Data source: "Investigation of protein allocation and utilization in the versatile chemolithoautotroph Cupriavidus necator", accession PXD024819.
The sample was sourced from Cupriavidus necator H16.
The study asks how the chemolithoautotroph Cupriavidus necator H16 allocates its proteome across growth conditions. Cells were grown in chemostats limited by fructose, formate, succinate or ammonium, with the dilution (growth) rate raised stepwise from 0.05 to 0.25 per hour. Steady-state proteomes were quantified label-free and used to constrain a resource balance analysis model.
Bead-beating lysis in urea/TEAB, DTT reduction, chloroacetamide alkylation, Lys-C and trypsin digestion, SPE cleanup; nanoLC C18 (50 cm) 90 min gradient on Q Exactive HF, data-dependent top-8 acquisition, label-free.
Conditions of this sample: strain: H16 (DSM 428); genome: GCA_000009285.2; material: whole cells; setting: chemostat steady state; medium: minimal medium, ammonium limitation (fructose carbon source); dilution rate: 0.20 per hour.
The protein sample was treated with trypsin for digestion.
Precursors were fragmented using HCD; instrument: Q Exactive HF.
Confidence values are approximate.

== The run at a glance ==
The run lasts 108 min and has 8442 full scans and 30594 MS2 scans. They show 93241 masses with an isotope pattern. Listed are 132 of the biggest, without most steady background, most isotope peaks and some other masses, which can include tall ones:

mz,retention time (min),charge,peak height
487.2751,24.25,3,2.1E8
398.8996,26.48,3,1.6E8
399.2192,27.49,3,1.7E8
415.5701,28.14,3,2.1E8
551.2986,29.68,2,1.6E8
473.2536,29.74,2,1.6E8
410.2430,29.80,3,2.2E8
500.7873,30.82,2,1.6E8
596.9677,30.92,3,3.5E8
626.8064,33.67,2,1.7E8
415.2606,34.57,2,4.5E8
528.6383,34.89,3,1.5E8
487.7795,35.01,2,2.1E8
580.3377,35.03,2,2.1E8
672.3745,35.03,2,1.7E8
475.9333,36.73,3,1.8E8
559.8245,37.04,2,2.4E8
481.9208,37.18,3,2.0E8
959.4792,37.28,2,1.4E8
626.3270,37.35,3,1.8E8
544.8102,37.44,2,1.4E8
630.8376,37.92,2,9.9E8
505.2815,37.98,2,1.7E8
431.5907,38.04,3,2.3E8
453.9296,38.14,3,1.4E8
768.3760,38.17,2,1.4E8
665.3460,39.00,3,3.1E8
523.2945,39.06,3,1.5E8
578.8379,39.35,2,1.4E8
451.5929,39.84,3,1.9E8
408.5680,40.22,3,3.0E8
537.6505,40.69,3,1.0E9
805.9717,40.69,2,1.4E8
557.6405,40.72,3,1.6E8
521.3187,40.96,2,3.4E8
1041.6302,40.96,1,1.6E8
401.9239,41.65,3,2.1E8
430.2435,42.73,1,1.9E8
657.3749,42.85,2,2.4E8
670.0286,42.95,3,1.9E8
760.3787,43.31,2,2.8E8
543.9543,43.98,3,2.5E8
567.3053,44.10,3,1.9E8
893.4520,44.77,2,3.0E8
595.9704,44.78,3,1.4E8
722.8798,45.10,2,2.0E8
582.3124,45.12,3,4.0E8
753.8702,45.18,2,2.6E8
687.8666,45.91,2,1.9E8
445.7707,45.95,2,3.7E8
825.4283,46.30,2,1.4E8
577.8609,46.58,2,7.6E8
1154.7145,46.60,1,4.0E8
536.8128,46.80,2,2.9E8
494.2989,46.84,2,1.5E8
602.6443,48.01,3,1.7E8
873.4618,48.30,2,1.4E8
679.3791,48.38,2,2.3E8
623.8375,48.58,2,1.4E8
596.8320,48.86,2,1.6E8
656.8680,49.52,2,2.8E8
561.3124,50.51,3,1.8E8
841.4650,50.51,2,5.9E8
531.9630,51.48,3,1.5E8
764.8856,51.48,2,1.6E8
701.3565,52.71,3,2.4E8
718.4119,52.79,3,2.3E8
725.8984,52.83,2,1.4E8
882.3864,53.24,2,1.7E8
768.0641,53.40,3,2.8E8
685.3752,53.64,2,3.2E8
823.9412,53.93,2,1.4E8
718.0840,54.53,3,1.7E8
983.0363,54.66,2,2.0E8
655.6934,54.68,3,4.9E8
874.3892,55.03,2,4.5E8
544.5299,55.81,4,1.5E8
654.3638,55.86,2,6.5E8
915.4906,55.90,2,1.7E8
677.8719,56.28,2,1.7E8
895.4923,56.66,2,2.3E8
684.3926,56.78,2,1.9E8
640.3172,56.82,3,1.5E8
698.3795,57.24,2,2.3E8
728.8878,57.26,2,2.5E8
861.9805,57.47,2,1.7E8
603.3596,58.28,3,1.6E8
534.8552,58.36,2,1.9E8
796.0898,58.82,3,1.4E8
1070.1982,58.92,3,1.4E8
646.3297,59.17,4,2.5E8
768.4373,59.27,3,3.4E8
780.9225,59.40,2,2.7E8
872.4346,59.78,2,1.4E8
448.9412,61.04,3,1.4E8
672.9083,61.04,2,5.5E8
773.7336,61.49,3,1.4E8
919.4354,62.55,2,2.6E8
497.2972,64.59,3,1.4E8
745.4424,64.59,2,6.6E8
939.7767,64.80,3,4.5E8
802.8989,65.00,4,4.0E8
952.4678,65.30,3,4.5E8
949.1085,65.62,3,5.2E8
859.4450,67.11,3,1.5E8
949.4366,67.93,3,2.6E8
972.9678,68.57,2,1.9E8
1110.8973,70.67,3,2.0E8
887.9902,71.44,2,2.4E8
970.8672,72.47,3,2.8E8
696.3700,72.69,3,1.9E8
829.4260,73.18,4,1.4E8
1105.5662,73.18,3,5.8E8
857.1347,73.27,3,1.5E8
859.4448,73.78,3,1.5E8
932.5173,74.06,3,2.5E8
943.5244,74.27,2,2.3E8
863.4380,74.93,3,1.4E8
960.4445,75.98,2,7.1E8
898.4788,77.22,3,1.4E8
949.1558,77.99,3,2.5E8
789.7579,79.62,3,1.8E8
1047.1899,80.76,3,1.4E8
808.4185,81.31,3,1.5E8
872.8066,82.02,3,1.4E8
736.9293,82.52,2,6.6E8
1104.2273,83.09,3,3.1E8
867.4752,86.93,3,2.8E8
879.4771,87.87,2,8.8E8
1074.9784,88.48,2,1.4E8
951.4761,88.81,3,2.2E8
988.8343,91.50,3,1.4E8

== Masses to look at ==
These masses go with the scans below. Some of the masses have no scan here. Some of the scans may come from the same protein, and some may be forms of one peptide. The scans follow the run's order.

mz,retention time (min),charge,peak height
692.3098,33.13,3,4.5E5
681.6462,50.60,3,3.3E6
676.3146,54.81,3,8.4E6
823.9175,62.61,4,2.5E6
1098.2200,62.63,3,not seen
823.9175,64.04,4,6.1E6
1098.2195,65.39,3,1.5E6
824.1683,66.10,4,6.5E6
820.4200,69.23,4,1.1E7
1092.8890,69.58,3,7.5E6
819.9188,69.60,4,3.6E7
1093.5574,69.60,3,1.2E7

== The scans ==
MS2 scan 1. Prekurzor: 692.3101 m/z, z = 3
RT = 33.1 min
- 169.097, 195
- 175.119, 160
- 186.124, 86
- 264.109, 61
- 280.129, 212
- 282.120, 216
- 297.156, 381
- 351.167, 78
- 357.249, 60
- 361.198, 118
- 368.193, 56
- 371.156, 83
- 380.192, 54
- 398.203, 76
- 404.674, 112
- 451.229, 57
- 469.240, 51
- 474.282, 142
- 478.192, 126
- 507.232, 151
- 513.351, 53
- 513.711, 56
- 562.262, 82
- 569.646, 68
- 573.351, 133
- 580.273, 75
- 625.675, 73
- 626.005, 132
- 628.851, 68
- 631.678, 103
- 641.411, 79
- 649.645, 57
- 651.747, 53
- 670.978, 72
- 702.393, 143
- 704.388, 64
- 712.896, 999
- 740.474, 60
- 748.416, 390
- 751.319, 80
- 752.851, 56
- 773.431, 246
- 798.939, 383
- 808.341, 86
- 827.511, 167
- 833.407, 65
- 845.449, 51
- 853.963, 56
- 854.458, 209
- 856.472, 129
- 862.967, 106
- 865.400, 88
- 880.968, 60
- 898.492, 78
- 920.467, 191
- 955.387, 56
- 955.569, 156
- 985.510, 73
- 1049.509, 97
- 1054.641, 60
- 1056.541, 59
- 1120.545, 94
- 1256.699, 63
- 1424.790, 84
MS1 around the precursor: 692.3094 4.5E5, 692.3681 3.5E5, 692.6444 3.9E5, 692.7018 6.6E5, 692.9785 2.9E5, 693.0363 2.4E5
ID: SGHPGAPMGM[+31.9898]AEM[+15.9949]AEVLWR 50%; SGHPGAPM[+31.9898]GMAEM[+15.9949]AEVLWR 35%
Labelled peaks under the best match: {"175.119": "y1 +R", "361.198": "y2 +W", "474.282": "y3 +L", "573.351": "y4 +V", "702.393": "y5 +E", "773.431": "y6 +A", "920.467": "y7 +M[+15.9949]", "1049.509": "y8 +E", "1120.545": "y9 +A", "282.120": "b3 +SGH", "507.232": "b6 +PGA", "478.192": "b10++", "513.711": "b11++ +A", "651.747": "b13++ +EM[+15.9949]", "856.472": "y7-CH4SO", "985.510": "y8-CH4SO", "1056.541": "y9-CH4SO", "264.109": "b3-H2O", "670.978": "precursor-CH4SO+++"}

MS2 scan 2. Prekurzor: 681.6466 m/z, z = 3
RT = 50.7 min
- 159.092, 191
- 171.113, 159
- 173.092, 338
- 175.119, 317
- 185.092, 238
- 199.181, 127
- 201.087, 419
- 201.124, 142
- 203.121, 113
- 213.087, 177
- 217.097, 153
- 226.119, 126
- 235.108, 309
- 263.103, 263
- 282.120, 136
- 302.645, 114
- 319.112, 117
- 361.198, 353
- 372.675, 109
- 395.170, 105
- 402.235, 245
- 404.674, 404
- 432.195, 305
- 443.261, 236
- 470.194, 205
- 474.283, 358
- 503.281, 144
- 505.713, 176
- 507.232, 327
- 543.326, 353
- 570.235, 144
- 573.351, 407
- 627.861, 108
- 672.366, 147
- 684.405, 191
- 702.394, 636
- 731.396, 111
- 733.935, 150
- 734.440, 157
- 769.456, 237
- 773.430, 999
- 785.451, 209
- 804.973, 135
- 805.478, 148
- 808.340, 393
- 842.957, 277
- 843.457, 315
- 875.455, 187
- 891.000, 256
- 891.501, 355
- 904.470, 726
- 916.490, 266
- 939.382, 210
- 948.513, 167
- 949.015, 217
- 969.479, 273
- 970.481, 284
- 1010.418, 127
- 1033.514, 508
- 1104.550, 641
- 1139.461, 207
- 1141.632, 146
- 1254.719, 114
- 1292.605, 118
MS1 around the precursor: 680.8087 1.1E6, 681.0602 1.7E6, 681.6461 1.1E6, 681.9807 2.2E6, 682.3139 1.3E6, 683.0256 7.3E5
ID: SGHPGAPM[+15.9949]GMAEMAEVLWR 99%
Labelled peaks: {"175.119": "y1 +R", "361.198": "y2 +W", "474.283": "y3 +L", "573.351": "y4 +V", "702.394": "y5 +E", "773.430": "y6 +A", "904.470": "y7 +M", "1033.514": "y8 +E", "1104.550": "y9 +A", "1292.605": "y11 +GM", "282.120": "b3 +SGH", "507.232": "b6 +PGA", "302.645": "b7++ +P", "808.340": "b9 +M[+15.9949]G", "404.674": "b9++", "939.382": "b10 +M", "470.194": "b10++", "1010.418": "b11 +A", "505.713": "b11++", "1139.461": "b12 +E", "570.235": "b12++", "173.092": "int. AE-CO", "201.087": "int. AE", "226.119": "int. PGA", "159.092": "immonium W"}

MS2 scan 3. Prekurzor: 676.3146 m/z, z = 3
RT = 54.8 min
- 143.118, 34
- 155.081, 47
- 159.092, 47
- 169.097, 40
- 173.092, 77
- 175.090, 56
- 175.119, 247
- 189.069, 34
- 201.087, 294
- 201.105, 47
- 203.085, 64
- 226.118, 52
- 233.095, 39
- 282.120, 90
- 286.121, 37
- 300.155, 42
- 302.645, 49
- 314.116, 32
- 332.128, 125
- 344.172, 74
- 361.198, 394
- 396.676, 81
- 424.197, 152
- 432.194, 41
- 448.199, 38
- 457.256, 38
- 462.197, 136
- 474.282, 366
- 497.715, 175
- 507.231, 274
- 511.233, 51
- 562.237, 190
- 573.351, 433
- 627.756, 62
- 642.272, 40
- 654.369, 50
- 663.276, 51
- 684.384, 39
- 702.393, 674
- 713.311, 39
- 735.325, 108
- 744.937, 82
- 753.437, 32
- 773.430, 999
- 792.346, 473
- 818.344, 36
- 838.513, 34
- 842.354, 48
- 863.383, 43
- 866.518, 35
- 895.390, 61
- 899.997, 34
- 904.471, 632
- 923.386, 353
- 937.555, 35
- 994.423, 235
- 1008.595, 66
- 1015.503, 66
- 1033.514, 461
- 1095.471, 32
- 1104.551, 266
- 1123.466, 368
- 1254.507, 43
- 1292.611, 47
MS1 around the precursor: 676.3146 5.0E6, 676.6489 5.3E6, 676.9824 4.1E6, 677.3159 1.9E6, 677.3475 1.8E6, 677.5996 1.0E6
Compared with scan 2, the neutral mass is about 16.00 Da lighter. Shared peaks include scan 2's y3, y4, y5, y6, y7, y8, y9 and y11. Moved by the same mass, divided by the ion's charge: that scan's b9 to 792.346, b9++ to 396.676, b10 to 923.386, b10++ to 462.197, b11 to 994.423.
ID: SGHPGAPMGMAEMAEVLWR 99%
Labelled peaks: {"175.119": "y1 +R", "361.198": "y2 +W", "474.282": "y3 +L", "573.351": "y4 +V", "702.393": "y5 +E", "773.430": "y6 +A", "904.471": "y7 +M", "1033.514": "y8 +E", "1104.551": "y9 +A", "1292.611": "y11 +GM", "282.120": "b3 +SGH", "507.231": "b6 +PGA", "302.645": "b7++ +P", "735.325": "b8 +M", "792.346": "b9 +G", "396.676": "b9++", "923.386": "b10 +M", "462.197": "b10++", "994.423": "b11 +A", "497.715": "b11++", "1123.466": "b12 +E", "562.237": "b12++", "1254.507": "b13 +M", "627.756": "b13++", "663.276": "b14++ +A", "344.172": "y2-NH3", "457.256": "y3-NH3", "684.384": "y5-H2O", "1015.503": "y8-H2O", "895.390": "a10", "1095.471": "a12", "155.081": "int. PG", "169.097": "int. AP", "173.092": "int. AE-CO", "175.090": "int. MA-CO", "189.069": "int. MG", "201.087": "int. AE", "203.085": "int. MA", "226.118": "int. PGA", "286.121": "int. PMG", "300.155": "int. AEV", "314.116": "int. MAE-H2O", "332.128": "int. MAE", "511.233": "int. PGAPMG", "159.092": "immonium W"}

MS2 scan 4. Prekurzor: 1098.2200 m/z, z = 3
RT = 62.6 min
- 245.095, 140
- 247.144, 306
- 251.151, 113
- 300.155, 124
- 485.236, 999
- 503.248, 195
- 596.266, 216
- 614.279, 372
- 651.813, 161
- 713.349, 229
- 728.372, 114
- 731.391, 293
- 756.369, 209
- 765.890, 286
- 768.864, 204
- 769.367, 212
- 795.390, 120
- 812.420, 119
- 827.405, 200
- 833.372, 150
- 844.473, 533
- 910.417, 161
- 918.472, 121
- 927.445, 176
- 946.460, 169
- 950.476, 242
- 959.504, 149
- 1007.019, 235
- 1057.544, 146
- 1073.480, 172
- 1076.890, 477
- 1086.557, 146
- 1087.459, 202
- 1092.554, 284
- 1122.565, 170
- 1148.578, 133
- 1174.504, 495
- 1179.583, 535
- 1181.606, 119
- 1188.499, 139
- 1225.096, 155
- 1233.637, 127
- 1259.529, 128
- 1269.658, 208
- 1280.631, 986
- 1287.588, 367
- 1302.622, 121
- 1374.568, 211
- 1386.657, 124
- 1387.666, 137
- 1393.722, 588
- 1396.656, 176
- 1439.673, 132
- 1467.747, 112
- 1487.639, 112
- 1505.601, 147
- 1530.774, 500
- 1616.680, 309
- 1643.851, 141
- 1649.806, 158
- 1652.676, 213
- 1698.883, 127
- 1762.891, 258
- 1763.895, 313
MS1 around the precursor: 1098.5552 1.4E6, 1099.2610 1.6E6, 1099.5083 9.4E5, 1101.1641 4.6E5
ID: FVLSN[+0.9840]GHASM[+15.9949]LQYALLHLTGYDLPMSQLR 90%
Labelled peaks: {"731.391": "y6", "844.473": "y7 +L", "959.504": "y8 +D", "1122.565": "y9 +Y", "1179.583": "y10 +G", "1280.631": "y11 +T", "1393.722": "y12 +L", "1530.774": "y13 +H", "765.890": "y13++", "1643.851": "y14 +L", "1233.637": "y21++", "247.144": "b2 +FV", "756.369": "b7", "827.405": "b8 +A", "1302.622": "b12", "651.813": "b12++", "768.864": "b14++ +YA", "1649.806": "b15 +L", "1762.891": "b16 +L", "950.476": "b17++ +H", "1007.019": "b18++ +L", "1057.544": "b19++ +T", "1225.096": "b22++ +GYD", "1181.606": "y20-NH3++", "1698.883": "b16-CH4SO", "728.372": "a7", "1076.890": "precursor-CH4SO+++", "1092.554": "precursor-NH3+++", "251.151": "int. LH", "769.367": "b14++ iso1", "1763.895": "b16 iso1"}

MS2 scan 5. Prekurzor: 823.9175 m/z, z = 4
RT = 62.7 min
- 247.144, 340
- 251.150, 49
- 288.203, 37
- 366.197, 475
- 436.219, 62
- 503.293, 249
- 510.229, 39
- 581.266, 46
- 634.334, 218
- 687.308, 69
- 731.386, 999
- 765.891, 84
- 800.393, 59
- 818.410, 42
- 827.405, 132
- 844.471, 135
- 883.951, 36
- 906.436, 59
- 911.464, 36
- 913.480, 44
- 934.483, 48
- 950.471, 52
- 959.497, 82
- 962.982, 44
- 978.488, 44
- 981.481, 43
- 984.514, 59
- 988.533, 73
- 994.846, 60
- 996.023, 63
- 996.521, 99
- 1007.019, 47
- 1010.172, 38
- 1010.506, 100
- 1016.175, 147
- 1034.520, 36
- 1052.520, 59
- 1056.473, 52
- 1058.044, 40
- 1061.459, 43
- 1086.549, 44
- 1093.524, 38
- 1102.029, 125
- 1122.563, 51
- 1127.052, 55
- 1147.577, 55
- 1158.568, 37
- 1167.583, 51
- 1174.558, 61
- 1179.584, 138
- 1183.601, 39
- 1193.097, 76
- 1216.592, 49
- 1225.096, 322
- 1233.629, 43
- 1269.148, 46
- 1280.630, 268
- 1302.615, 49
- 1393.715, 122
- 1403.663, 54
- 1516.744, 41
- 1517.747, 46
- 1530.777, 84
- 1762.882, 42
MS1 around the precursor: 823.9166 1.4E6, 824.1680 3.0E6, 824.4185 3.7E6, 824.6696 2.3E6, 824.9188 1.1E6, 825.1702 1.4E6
Same neutral mass as scan 4, in a different charge state and at about the same time. Shared peaks include that scan's y8, y9, y10, y11, y12, y13, y13++ and y21++.
ID: FVLSN[+0.9840]GHASM[+15.9949]LQYALLHLTGYDLPMSQLR 90%
Labelled peaks: {"288.203": "y2 +LR", "503.293": "y4 +SQ", "634.334": "y5 +M", "731.386": "y6 +P", "366.197": "y6++", "844.471": "y7 +L", "959.497": "y8 +D", "1122.563": "y9 +Y", "1179.584": "y10 +G", "1280.630": "y11 +T", "1393.715": "y12 +L", "1530.777": "y13 +H", "765.891": "y13++", "996.023": "y17++", "1233.629": "y21++", "1269.148": "y22++ +A", "978.488": "y26+++", "1016.175": "y27+++ +L", "247.144": "b2 +FV", "827.405": "b8", "1174.558": "b11 +SM[+15.9949]L", "1302.615": "b12 +Q", "1762.882": "b16", "950.471": "b17++ +H", "1007.019": "b18++ +L", "1167.583": "b21++ +TGY", "1225.096": "b22++ +D", "1158.568": "b21-H2O++", "1216.592": "b22-NH3++", "251.150": "int. LH", "996.521": "y17++ iso1"}

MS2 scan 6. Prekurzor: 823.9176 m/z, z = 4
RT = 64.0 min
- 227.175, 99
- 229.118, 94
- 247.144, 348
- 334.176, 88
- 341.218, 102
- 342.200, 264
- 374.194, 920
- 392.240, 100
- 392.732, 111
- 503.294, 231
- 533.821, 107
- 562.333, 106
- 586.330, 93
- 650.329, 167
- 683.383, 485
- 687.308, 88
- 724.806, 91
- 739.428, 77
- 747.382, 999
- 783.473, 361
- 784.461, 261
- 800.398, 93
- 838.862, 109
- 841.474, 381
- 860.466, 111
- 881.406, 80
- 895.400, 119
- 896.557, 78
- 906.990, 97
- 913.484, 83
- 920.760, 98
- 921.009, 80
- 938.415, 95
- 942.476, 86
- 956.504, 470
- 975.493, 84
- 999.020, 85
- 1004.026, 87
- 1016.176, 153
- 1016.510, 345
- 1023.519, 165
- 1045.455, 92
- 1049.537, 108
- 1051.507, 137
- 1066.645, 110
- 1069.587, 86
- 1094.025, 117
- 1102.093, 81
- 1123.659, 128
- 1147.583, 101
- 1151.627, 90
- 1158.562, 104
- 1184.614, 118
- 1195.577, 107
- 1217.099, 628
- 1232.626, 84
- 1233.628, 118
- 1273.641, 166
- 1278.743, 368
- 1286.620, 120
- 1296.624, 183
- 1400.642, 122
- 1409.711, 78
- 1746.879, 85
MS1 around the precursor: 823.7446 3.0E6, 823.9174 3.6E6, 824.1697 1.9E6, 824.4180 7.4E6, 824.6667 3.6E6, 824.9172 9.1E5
Same precursor as scan 5. A modification may sit on another residue here, which would move the fragments between the two sites. Recurring here: that scan's b2, y4, y21++ and y27+++.
ID: FVLSN[+0.9840]GHASMLQYALLHLTGYDLPM[+15.9949]SQLR 80%
Labelled peaks: {"503.294": "y4", "650.329": "y5 +M[+15.9949]", "747.382": "y6 +P", "374.194": "y6++", "860.466": "y7 +L", "975.493": "y8 +D", "1195.577": "y10 +GY", "1296.624": "y11 +T", "1409.711": "y12 +L", "1004.026": "y17++", "1233.628": "y21++", "1016.176": "y27+++", "247.144": "b2 +FV", "1158.562": "b11", "1286.620": "b12 +Q", "1746.879": "b16", "942.476": "b17++ +H", "999.020": "b18++ +L", "1049.537": "b19++ +T", "1217.099": "b22++ +GYD", "1273.641": "b23++ +L", "586.330": "y5-CH4SO", "683.383": "y6-CH4SO", "1232.626": "y11-CH4SO", "913.484": "y16-H2O++", "227.175": "int. LL", "229.118": "int. DL", "1016.510": "y27+++ iso1"}

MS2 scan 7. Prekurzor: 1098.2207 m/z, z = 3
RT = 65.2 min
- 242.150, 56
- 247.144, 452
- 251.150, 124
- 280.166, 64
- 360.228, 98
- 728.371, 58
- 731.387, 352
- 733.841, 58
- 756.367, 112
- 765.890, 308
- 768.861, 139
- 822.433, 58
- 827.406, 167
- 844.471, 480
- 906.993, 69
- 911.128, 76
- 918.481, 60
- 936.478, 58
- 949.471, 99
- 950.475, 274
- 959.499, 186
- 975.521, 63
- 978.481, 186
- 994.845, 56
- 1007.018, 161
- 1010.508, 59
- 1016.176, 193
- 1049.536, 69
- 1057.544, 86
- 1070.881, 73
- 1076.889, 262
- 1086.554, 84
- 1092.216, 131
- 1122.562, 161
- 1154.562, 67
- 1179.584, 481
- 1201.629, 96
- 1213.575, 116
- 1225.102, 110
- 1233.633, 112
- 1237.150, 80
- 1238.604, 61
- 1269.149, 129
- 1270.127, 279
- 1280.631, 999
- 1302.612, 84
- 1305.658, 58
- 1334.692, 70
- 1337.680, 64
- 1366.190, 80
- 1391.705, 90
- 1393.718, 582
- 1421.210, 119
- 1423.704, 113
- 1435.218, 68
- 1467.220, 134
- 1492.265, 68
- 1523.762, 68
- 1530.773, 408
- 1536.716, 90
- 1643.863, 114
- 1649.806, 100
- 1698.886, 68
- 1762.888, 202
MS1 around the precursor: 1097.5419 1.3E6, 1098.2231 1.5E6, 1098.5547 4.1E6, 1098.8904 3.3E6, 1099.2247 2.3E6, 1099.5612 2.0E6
The same neutral mass as scan 5, at another charge, but 2 min later. Shared peaks include that scan's y11, y12, y13, y13++, y21++, y22++, y26+++ and y27+++.
ID: FVLSN[+0.9840]GHASM[+15.9949]LQYALLHLTGYDLPMSQLR 98%
Labelled peaks: {"731.387": "y6", "844.471": "y7 +L", "959.499": "y8 +D", "1122.562": "y9 +Y", "1179.584": "y10 +G", "1280.631": "y11 +T", "1393.718": "y12 +L", "1530.773": "y13 +H", "765.890": "y13++", "1643.863": "y14 +L", "822.433": "y14++", "1233.633": "y21++", "1269.149": "y22++ +A", "1337.680": "y23++ +H", "1366.190": "y24++ +G", "1423.704": "y25++ +N[+0.9840]", "1467.220": "y26++ +S", "978.481": "y26+++", "1523.762": "y27++ +L", "1016.176": "y27+++", "247.144": "b2 +FV", "360.228": "b3 +L", "756.367": "b7", "827.406": "b8 +A", "1302.612": "b12", "1536.716": "b14 +YA", "768.861": "b14++", "1649.806": "b15 +L", "1762.888": "b16 +L", "950.475": "b17++ +H", "1007.018": "b18++ +L", "1057.544": "b19++ +T", "1225.102": "b22++ +GYD", "1201.629": "y21-CH4SO++", "1237.150": "y22-CH4SO++", "1391.705": "y25-CH4SO++", "1435.218": "y26-CH4SO++", "1698.886": "b16-CH4SO", "728.371": "a7", "1076.889": "precursor-CH4SO+++", "1092.216": "precursor-H2O+++", "242.150": "int. LQ", "251.150": "int. LH"}

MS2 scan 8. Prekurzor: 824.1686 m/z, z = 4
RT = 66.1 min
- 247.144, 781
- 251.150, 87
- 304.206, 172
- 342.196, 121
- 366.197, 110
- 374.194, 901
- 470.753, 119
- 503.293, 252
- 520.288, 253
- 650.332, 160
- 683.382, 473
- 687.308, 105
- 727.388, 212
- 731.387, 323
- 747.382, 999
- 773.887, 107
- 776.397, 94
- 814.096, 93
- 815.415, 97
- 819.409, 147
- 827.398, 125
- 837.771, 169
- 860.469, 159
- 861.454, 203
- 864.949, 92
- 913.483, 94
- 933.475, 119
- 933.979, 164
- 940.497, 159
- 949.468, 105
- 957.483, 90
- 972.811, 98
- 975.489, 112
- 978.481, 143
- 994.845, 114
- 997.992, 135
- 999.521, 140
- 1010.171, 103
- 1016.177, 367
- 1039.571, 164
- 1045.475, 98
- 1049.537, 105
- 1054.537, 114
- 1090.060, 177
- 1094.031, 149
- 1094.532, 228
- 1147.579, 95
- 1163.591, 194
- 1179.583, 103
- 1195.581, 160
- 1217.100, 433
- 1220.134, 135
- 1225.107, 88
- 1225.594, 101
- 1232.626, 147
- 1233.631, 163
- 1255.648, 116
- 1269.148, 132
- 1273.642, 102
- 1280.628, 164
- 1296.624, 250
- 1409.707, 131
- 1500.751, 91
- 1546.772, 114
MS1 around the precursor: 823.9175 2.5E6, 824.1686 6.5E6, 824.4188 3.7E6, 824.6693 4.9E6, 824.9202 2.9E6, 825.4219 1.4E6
ID: FVLSN[+0.9840]GHASMLQYALLHLTGYDLPM[+15.9949]SQLR as its M+1 isotope 90%
Labelled peaks: {"503.293": "y4", "650.332": "y5 +M[+15.9949]", "747.382": "y6 +P", "374.194": "y6++", "860.469": "y7 +L", "975.489": "y8 +D", "1195.581": "y10 +GY", "1296.624": "y11 +T", "1409.707": "y12 +L", "1546.772": "y13 +H", "773.887": "y13++", "1233.631": "y21++", "1269.148": "y22++ +A", "949.468": "y25+++ +N[+0.9840]GH", "978.481": "y26+++ +S", "1016.177": "y27+++ +L", "247.144": "b2 +FV", "827.398": "b8", "1045.475": "b10 +SM", "1049.537": "b19++", "1217.100": "b22++ +GYD", "1273.642": "b23++ +L", "683.382": "y6-CH4SO", "342.196": "y6-CH4SO++", "957.483": "y8-H2O", "1232.626": "y11-CH4SO", "913.483": "y16-H2O++", "1225.107": "y21-NH3++", "864.949": "b16-H2O++", "933.475": "b17-H2O++", "819.409": "precursor-H2O++++", "251.150": "int. LH", "933.979": "b17-H2O++ iso1"}

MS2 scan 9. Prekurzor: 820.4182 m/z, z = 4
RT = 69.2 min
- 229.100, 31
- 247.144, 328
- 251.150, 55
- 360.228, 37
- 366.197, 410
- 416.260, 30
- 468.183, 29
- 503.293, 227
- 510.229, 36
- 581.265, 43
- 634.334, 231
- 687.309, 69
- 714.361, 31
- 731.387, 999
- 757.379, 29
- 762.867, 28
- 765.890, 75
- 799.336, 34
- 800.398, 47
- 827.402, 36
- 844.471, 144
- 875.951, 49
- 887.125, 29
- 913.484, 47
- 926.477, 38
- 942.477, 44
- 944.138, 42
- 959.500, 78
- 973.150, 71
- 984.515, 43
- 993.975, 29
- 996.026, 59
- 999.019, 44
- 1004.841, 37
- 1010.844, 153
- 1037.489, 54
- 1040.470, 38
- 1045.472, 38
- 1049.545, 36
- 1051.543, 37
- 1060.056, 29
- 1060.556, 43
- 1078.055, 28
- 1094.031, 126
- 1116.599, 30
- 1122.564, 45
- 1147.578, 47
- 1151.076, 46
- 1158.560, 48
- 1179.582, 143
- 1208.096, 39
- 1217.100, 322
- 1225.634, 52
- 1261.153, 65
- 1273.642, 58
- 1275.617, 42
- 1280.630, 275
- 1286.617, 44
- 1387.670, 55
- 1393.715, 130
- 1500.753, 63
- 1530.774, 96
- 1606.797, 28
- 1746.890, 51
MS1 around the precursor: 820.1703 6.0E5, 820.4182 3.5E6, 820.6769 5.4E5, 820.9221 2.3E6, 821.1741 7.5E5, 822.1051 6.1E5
ID: FVLSN[+0.9840]GHASMLQYALLHLTGYDLPMSQLR as its M+2 isotope 90%
Labelled peaks: {"416.260": "y3 +QLR", "503.293": "y4 +S", "634.334": "y5 +M", "731.387": "y6 +P", "366.197": "y6++", "844.471": "y7 +L", "959.500": "y8 +D", "1122.564": "y9 +Y", "1179.582": "y10 +G", "1280.630": "y11 +T", "1393.715": "y12 +L", "1530.774": "y13 +H", "765.890": "y13++", "996.026": "y17++", "1060.056": "y18++ +Q", "1116.599": "y19++ +L", "1225.634": "y21++ +SM", "1261.153": "y22++ +A", "944.138": "y25+++ +N[+0.9840]GH", "973.150": "y26+++ +S", "1010.844": "y27+++ +L", "247.144": "b2 +FV", "360.228": "b3 +L", "827.402": "b8", "1045.472": "b10 +SM", "1158.560": "b11 +L", "1286.617": "b12 +Q", "1746.890": "b16", "942.477": "b17++ +H", "999.019": "b18++ +L", "1049.545": "b19++ +T", "1078.055": "b20++ +G", "1217.100": "b22++ +YD", "1273.642": "b23++ +L", "714.361": "y6-NH3", "757.379": "y13-NH3++", "1051.543": "y18-NH3++", "1151.076": "b21-NH3++", "1208.096": "b22-H2O++", "229.100": "int. PM", "251.150": "int. LH", "1060.556": "y18++ iso1"}

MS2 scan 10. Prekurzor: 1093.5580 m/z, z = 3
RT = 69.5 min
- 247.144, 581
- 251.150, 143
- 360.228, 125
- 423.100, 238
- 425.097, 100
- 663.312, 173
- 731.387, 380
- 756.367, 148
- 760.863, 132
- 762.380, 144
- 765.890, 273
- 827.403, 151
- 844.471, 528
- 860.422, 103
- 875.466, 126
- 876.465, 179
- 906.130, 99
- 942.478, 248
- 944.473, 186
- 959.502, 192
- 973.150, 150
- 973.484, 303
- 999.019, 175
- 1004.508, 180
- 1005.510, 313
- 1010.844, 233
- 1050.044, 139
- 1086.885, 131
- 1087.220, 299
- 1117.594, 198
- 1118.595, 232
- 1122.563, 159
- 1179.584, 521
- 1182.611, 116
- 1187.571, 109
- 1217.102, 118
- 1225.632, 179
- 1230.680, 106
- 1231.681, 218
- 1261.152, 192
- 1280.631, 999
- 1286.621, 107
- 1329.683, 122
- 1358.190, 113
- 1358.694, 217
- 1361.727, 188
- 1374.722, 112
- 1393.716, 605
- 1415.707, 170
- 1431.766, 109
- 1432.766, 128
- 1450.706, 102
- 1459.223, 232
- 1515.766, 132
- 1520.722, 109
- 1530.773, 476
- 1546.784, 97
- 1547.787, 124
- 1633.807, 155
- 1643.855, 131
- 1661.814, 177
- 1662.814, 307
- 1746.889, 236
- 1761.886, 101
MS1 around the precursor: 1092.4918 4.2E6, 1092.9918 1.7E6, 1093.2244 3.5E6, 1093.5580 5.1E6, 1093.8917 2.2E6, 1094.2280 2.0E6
ID: FVLSN[+0.9840]GHASMLQYALLHLTGYDLPMSQLR as its M+2 isotope 90%
Labelled peaks: {"731.387": "y6", "844.471": "y7 +L", "959.502": "y8 +D", "1122.563": "y9 +Y", "1179.584": "y10 +G", "1280.631": "y11 +T", "1393.716": "y12 +L", "1530.773": "y13 +H", "765.890": "y13++", "1643.855": "y14 +L", "1225.632": "y21++", "1261.152": "y22++ +A", "1329.683": "y23++ +H", "1358.190": "y24++ +G", "1415.707": "y25++ +N[+0.9840]", "1459.223": "y26++ +S", "973.150": "y26+++", "1515.766": "y27++ +L", "1010.844": "y27+++", "247.144": "b2 +FV", "360.228": "b3 +L", "756.367": "b7", "827.403": "b8 +A", "1286.621": "b12", "1520.722": "b14 +YA", "760.863": "b14++", "1633.807": "b15 +L", "1746.889": "b16 +L", "942.478": "b17++ +H", "999.019": "b18++ +L", "1217.102": "b22++", "1450.706": "y26-NH3++", "1086.885": "precursor-H2O+++", "1087.220": "precursor-NH3+++", "251.150": "int. LH", "973.484": "y26+++ iso1", "1358.694": "y24++ iso1"}

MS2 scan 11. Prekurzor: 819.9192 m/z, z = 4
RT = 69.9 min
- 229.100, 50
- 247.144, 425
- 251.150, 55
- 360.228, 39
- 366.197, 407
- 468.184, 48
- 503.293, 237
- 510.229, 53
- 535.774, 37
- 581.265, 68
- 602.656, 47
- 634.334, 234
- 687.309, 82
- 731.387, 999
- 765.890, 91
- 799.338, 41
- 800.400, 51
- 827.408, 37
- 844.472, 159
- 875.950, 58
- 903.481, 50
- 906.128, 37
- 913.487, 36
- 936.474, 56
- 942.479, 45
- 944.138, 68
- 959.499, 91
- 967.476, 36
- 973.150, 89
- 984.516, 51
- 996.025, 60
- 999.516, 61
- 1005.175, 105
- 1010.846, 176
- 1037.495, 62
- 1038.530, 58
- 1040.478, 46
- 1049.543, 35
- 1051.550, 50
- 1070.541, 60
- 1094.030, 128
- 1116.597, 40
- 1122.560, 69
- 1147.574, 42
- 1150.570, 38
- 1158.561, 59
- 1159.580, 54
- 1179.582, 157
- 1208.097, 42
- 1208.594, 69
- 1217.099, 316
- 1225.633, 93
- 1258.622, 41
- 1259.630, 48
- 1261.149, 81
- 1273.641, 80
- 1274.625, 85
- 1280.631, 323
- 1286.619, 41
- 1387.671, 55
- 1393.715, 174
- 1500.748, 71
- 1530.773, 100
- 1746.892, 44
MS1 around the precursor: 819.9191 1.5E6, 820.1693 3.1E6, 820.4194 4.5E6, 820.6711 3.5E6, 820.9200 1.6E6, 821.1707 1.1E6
Relative to scan 4, this peptide measures about 15.99 Da lighter. Shared peaks include scan 4's y7, y8, y9, y10, y11, y12, y13 and y13++. Shifted by that mass, divided by the ion's charge: scan 4's b12 to 1286.619, b16 to 1746.892, b17++ to 942.479, b19++ to 1049.543, b22++ to 1217.099.
ID: FVLSN[+0.9840]GHASMLQYALLHLTGYDLPMSQLR 95%
Labelled peaks: {"503.293": "y4", "634.334": "y5 +M", "731.387": "y6 +P", "366.197": "y6++", "844.472": "y7 +L", "959.499": "y8 +D", "1122.560": "y9 +Y", "1179.582": "y10 +G", "1280.631": "y11 +T", "1393.715": "y12 +L", "1530.773": "y13 +H", "765.890": "y13++", "996.025": "y17++", "1116.597": "y19++ +LQ", "1225.633": "y21++ +SM", "1261.149": "y22++ +A", "944.138": "y25+++ +N[+0.9840]GH", "973.150": "y26+++ +S", "1010.846": "y27+++ +L", "247.144": "b2 +FV", "360.228": "b3 +L", "827.408": "b8", "1158.561": "b11 +SML", "1286.619": "b12 +Q", "1746.892": "b16", "942.479": "b17++ +H", "1049.543": "b19++ +LT", "1159.580": "b21++ +GY", "1217.099": "b22++ +D", "1273.641": "b23++ +L", "1051.550": "y18-NH3++", "1150.570": "b21-H2O++", "1208.097": "b22-H2O++", "1208.594": "b22-NH3++", "1258.622": "a12", "229.100": "int. PM", "251.150": "int. LH", "1259.630": "a12 iso1"}

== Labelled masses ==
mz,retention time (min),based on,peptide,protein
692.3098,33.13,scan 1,SGHPGAPMGM[+31.9898]AEM[+15.9949]AEVLWR (site uncertain),cbbTC
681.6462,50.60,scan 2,SGHPGAPM[+15.9949]GMAEMAEVLWR,cbbTC
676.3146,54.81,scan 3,SGHPGAPMGMAEMAEVLWR,cbbTC
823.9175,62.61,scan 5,FVLSN[+0.9840]GHASM[+15.9949]LQYALLHLTGYDLPMSQLR,cbbTC (or a close relative)
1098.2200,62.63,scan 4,FVLSN[+0.9840]GHASM[+15.9949]LQYALLHLTGYDLPMSQLR,cbbTC (or a close relative)
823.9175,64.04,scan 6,FVLSN[+0.9840]GHASMLQYALLHLTGYDLPM[+15.9949]SQLR (uncertain),"cbbTC (or a close relative), if the peptide is right"
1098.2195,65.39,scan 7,FVLSN[+0.9840]GHASM[+15.9949]LQYALLHLTGYDLPMSQLR,cbbTC (or a close relative)
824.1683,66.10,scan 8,FVLSN[+0.9840]GHASMLQYALLHLTGYDLPM[+15.9949]SQLR as its M+1 isotope,cbbTC (or a close relative)
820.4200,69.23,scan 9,FVLSN[+0.9840]GHASMLQYALLHLTGYDLPMSQLR as its M+2 isotope,cbbTC (or a close relative)
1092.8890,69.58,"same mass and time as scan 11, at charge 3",FVLSN[+0.9840]GHASMLQYALLHLTGYDLPMSQLR,cbbTC (or a close relative)
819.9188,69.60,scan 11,FVLSN[+0.9840]GHASMLQYALLHLTGYDLPMSQLR,cbbTC (or a close relative)
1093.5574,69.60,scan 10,FVLSN[+0.9840]GHASMLQYALLHLTGYDLPMSQLR as its M+2 isotope,cbbTC (or a close relative)

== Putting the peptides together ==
- Scans 1, 2, 3, 4, 5, 7, 8, 9, 10 and 11: 2 peptides of Transketolase, chromosomal (cbbTC, P21725). These scans cover residues 30-48 and 66-94 of its 670 residues. 1 of the peptides could also come from a close relative. Scan 6 may belong here too.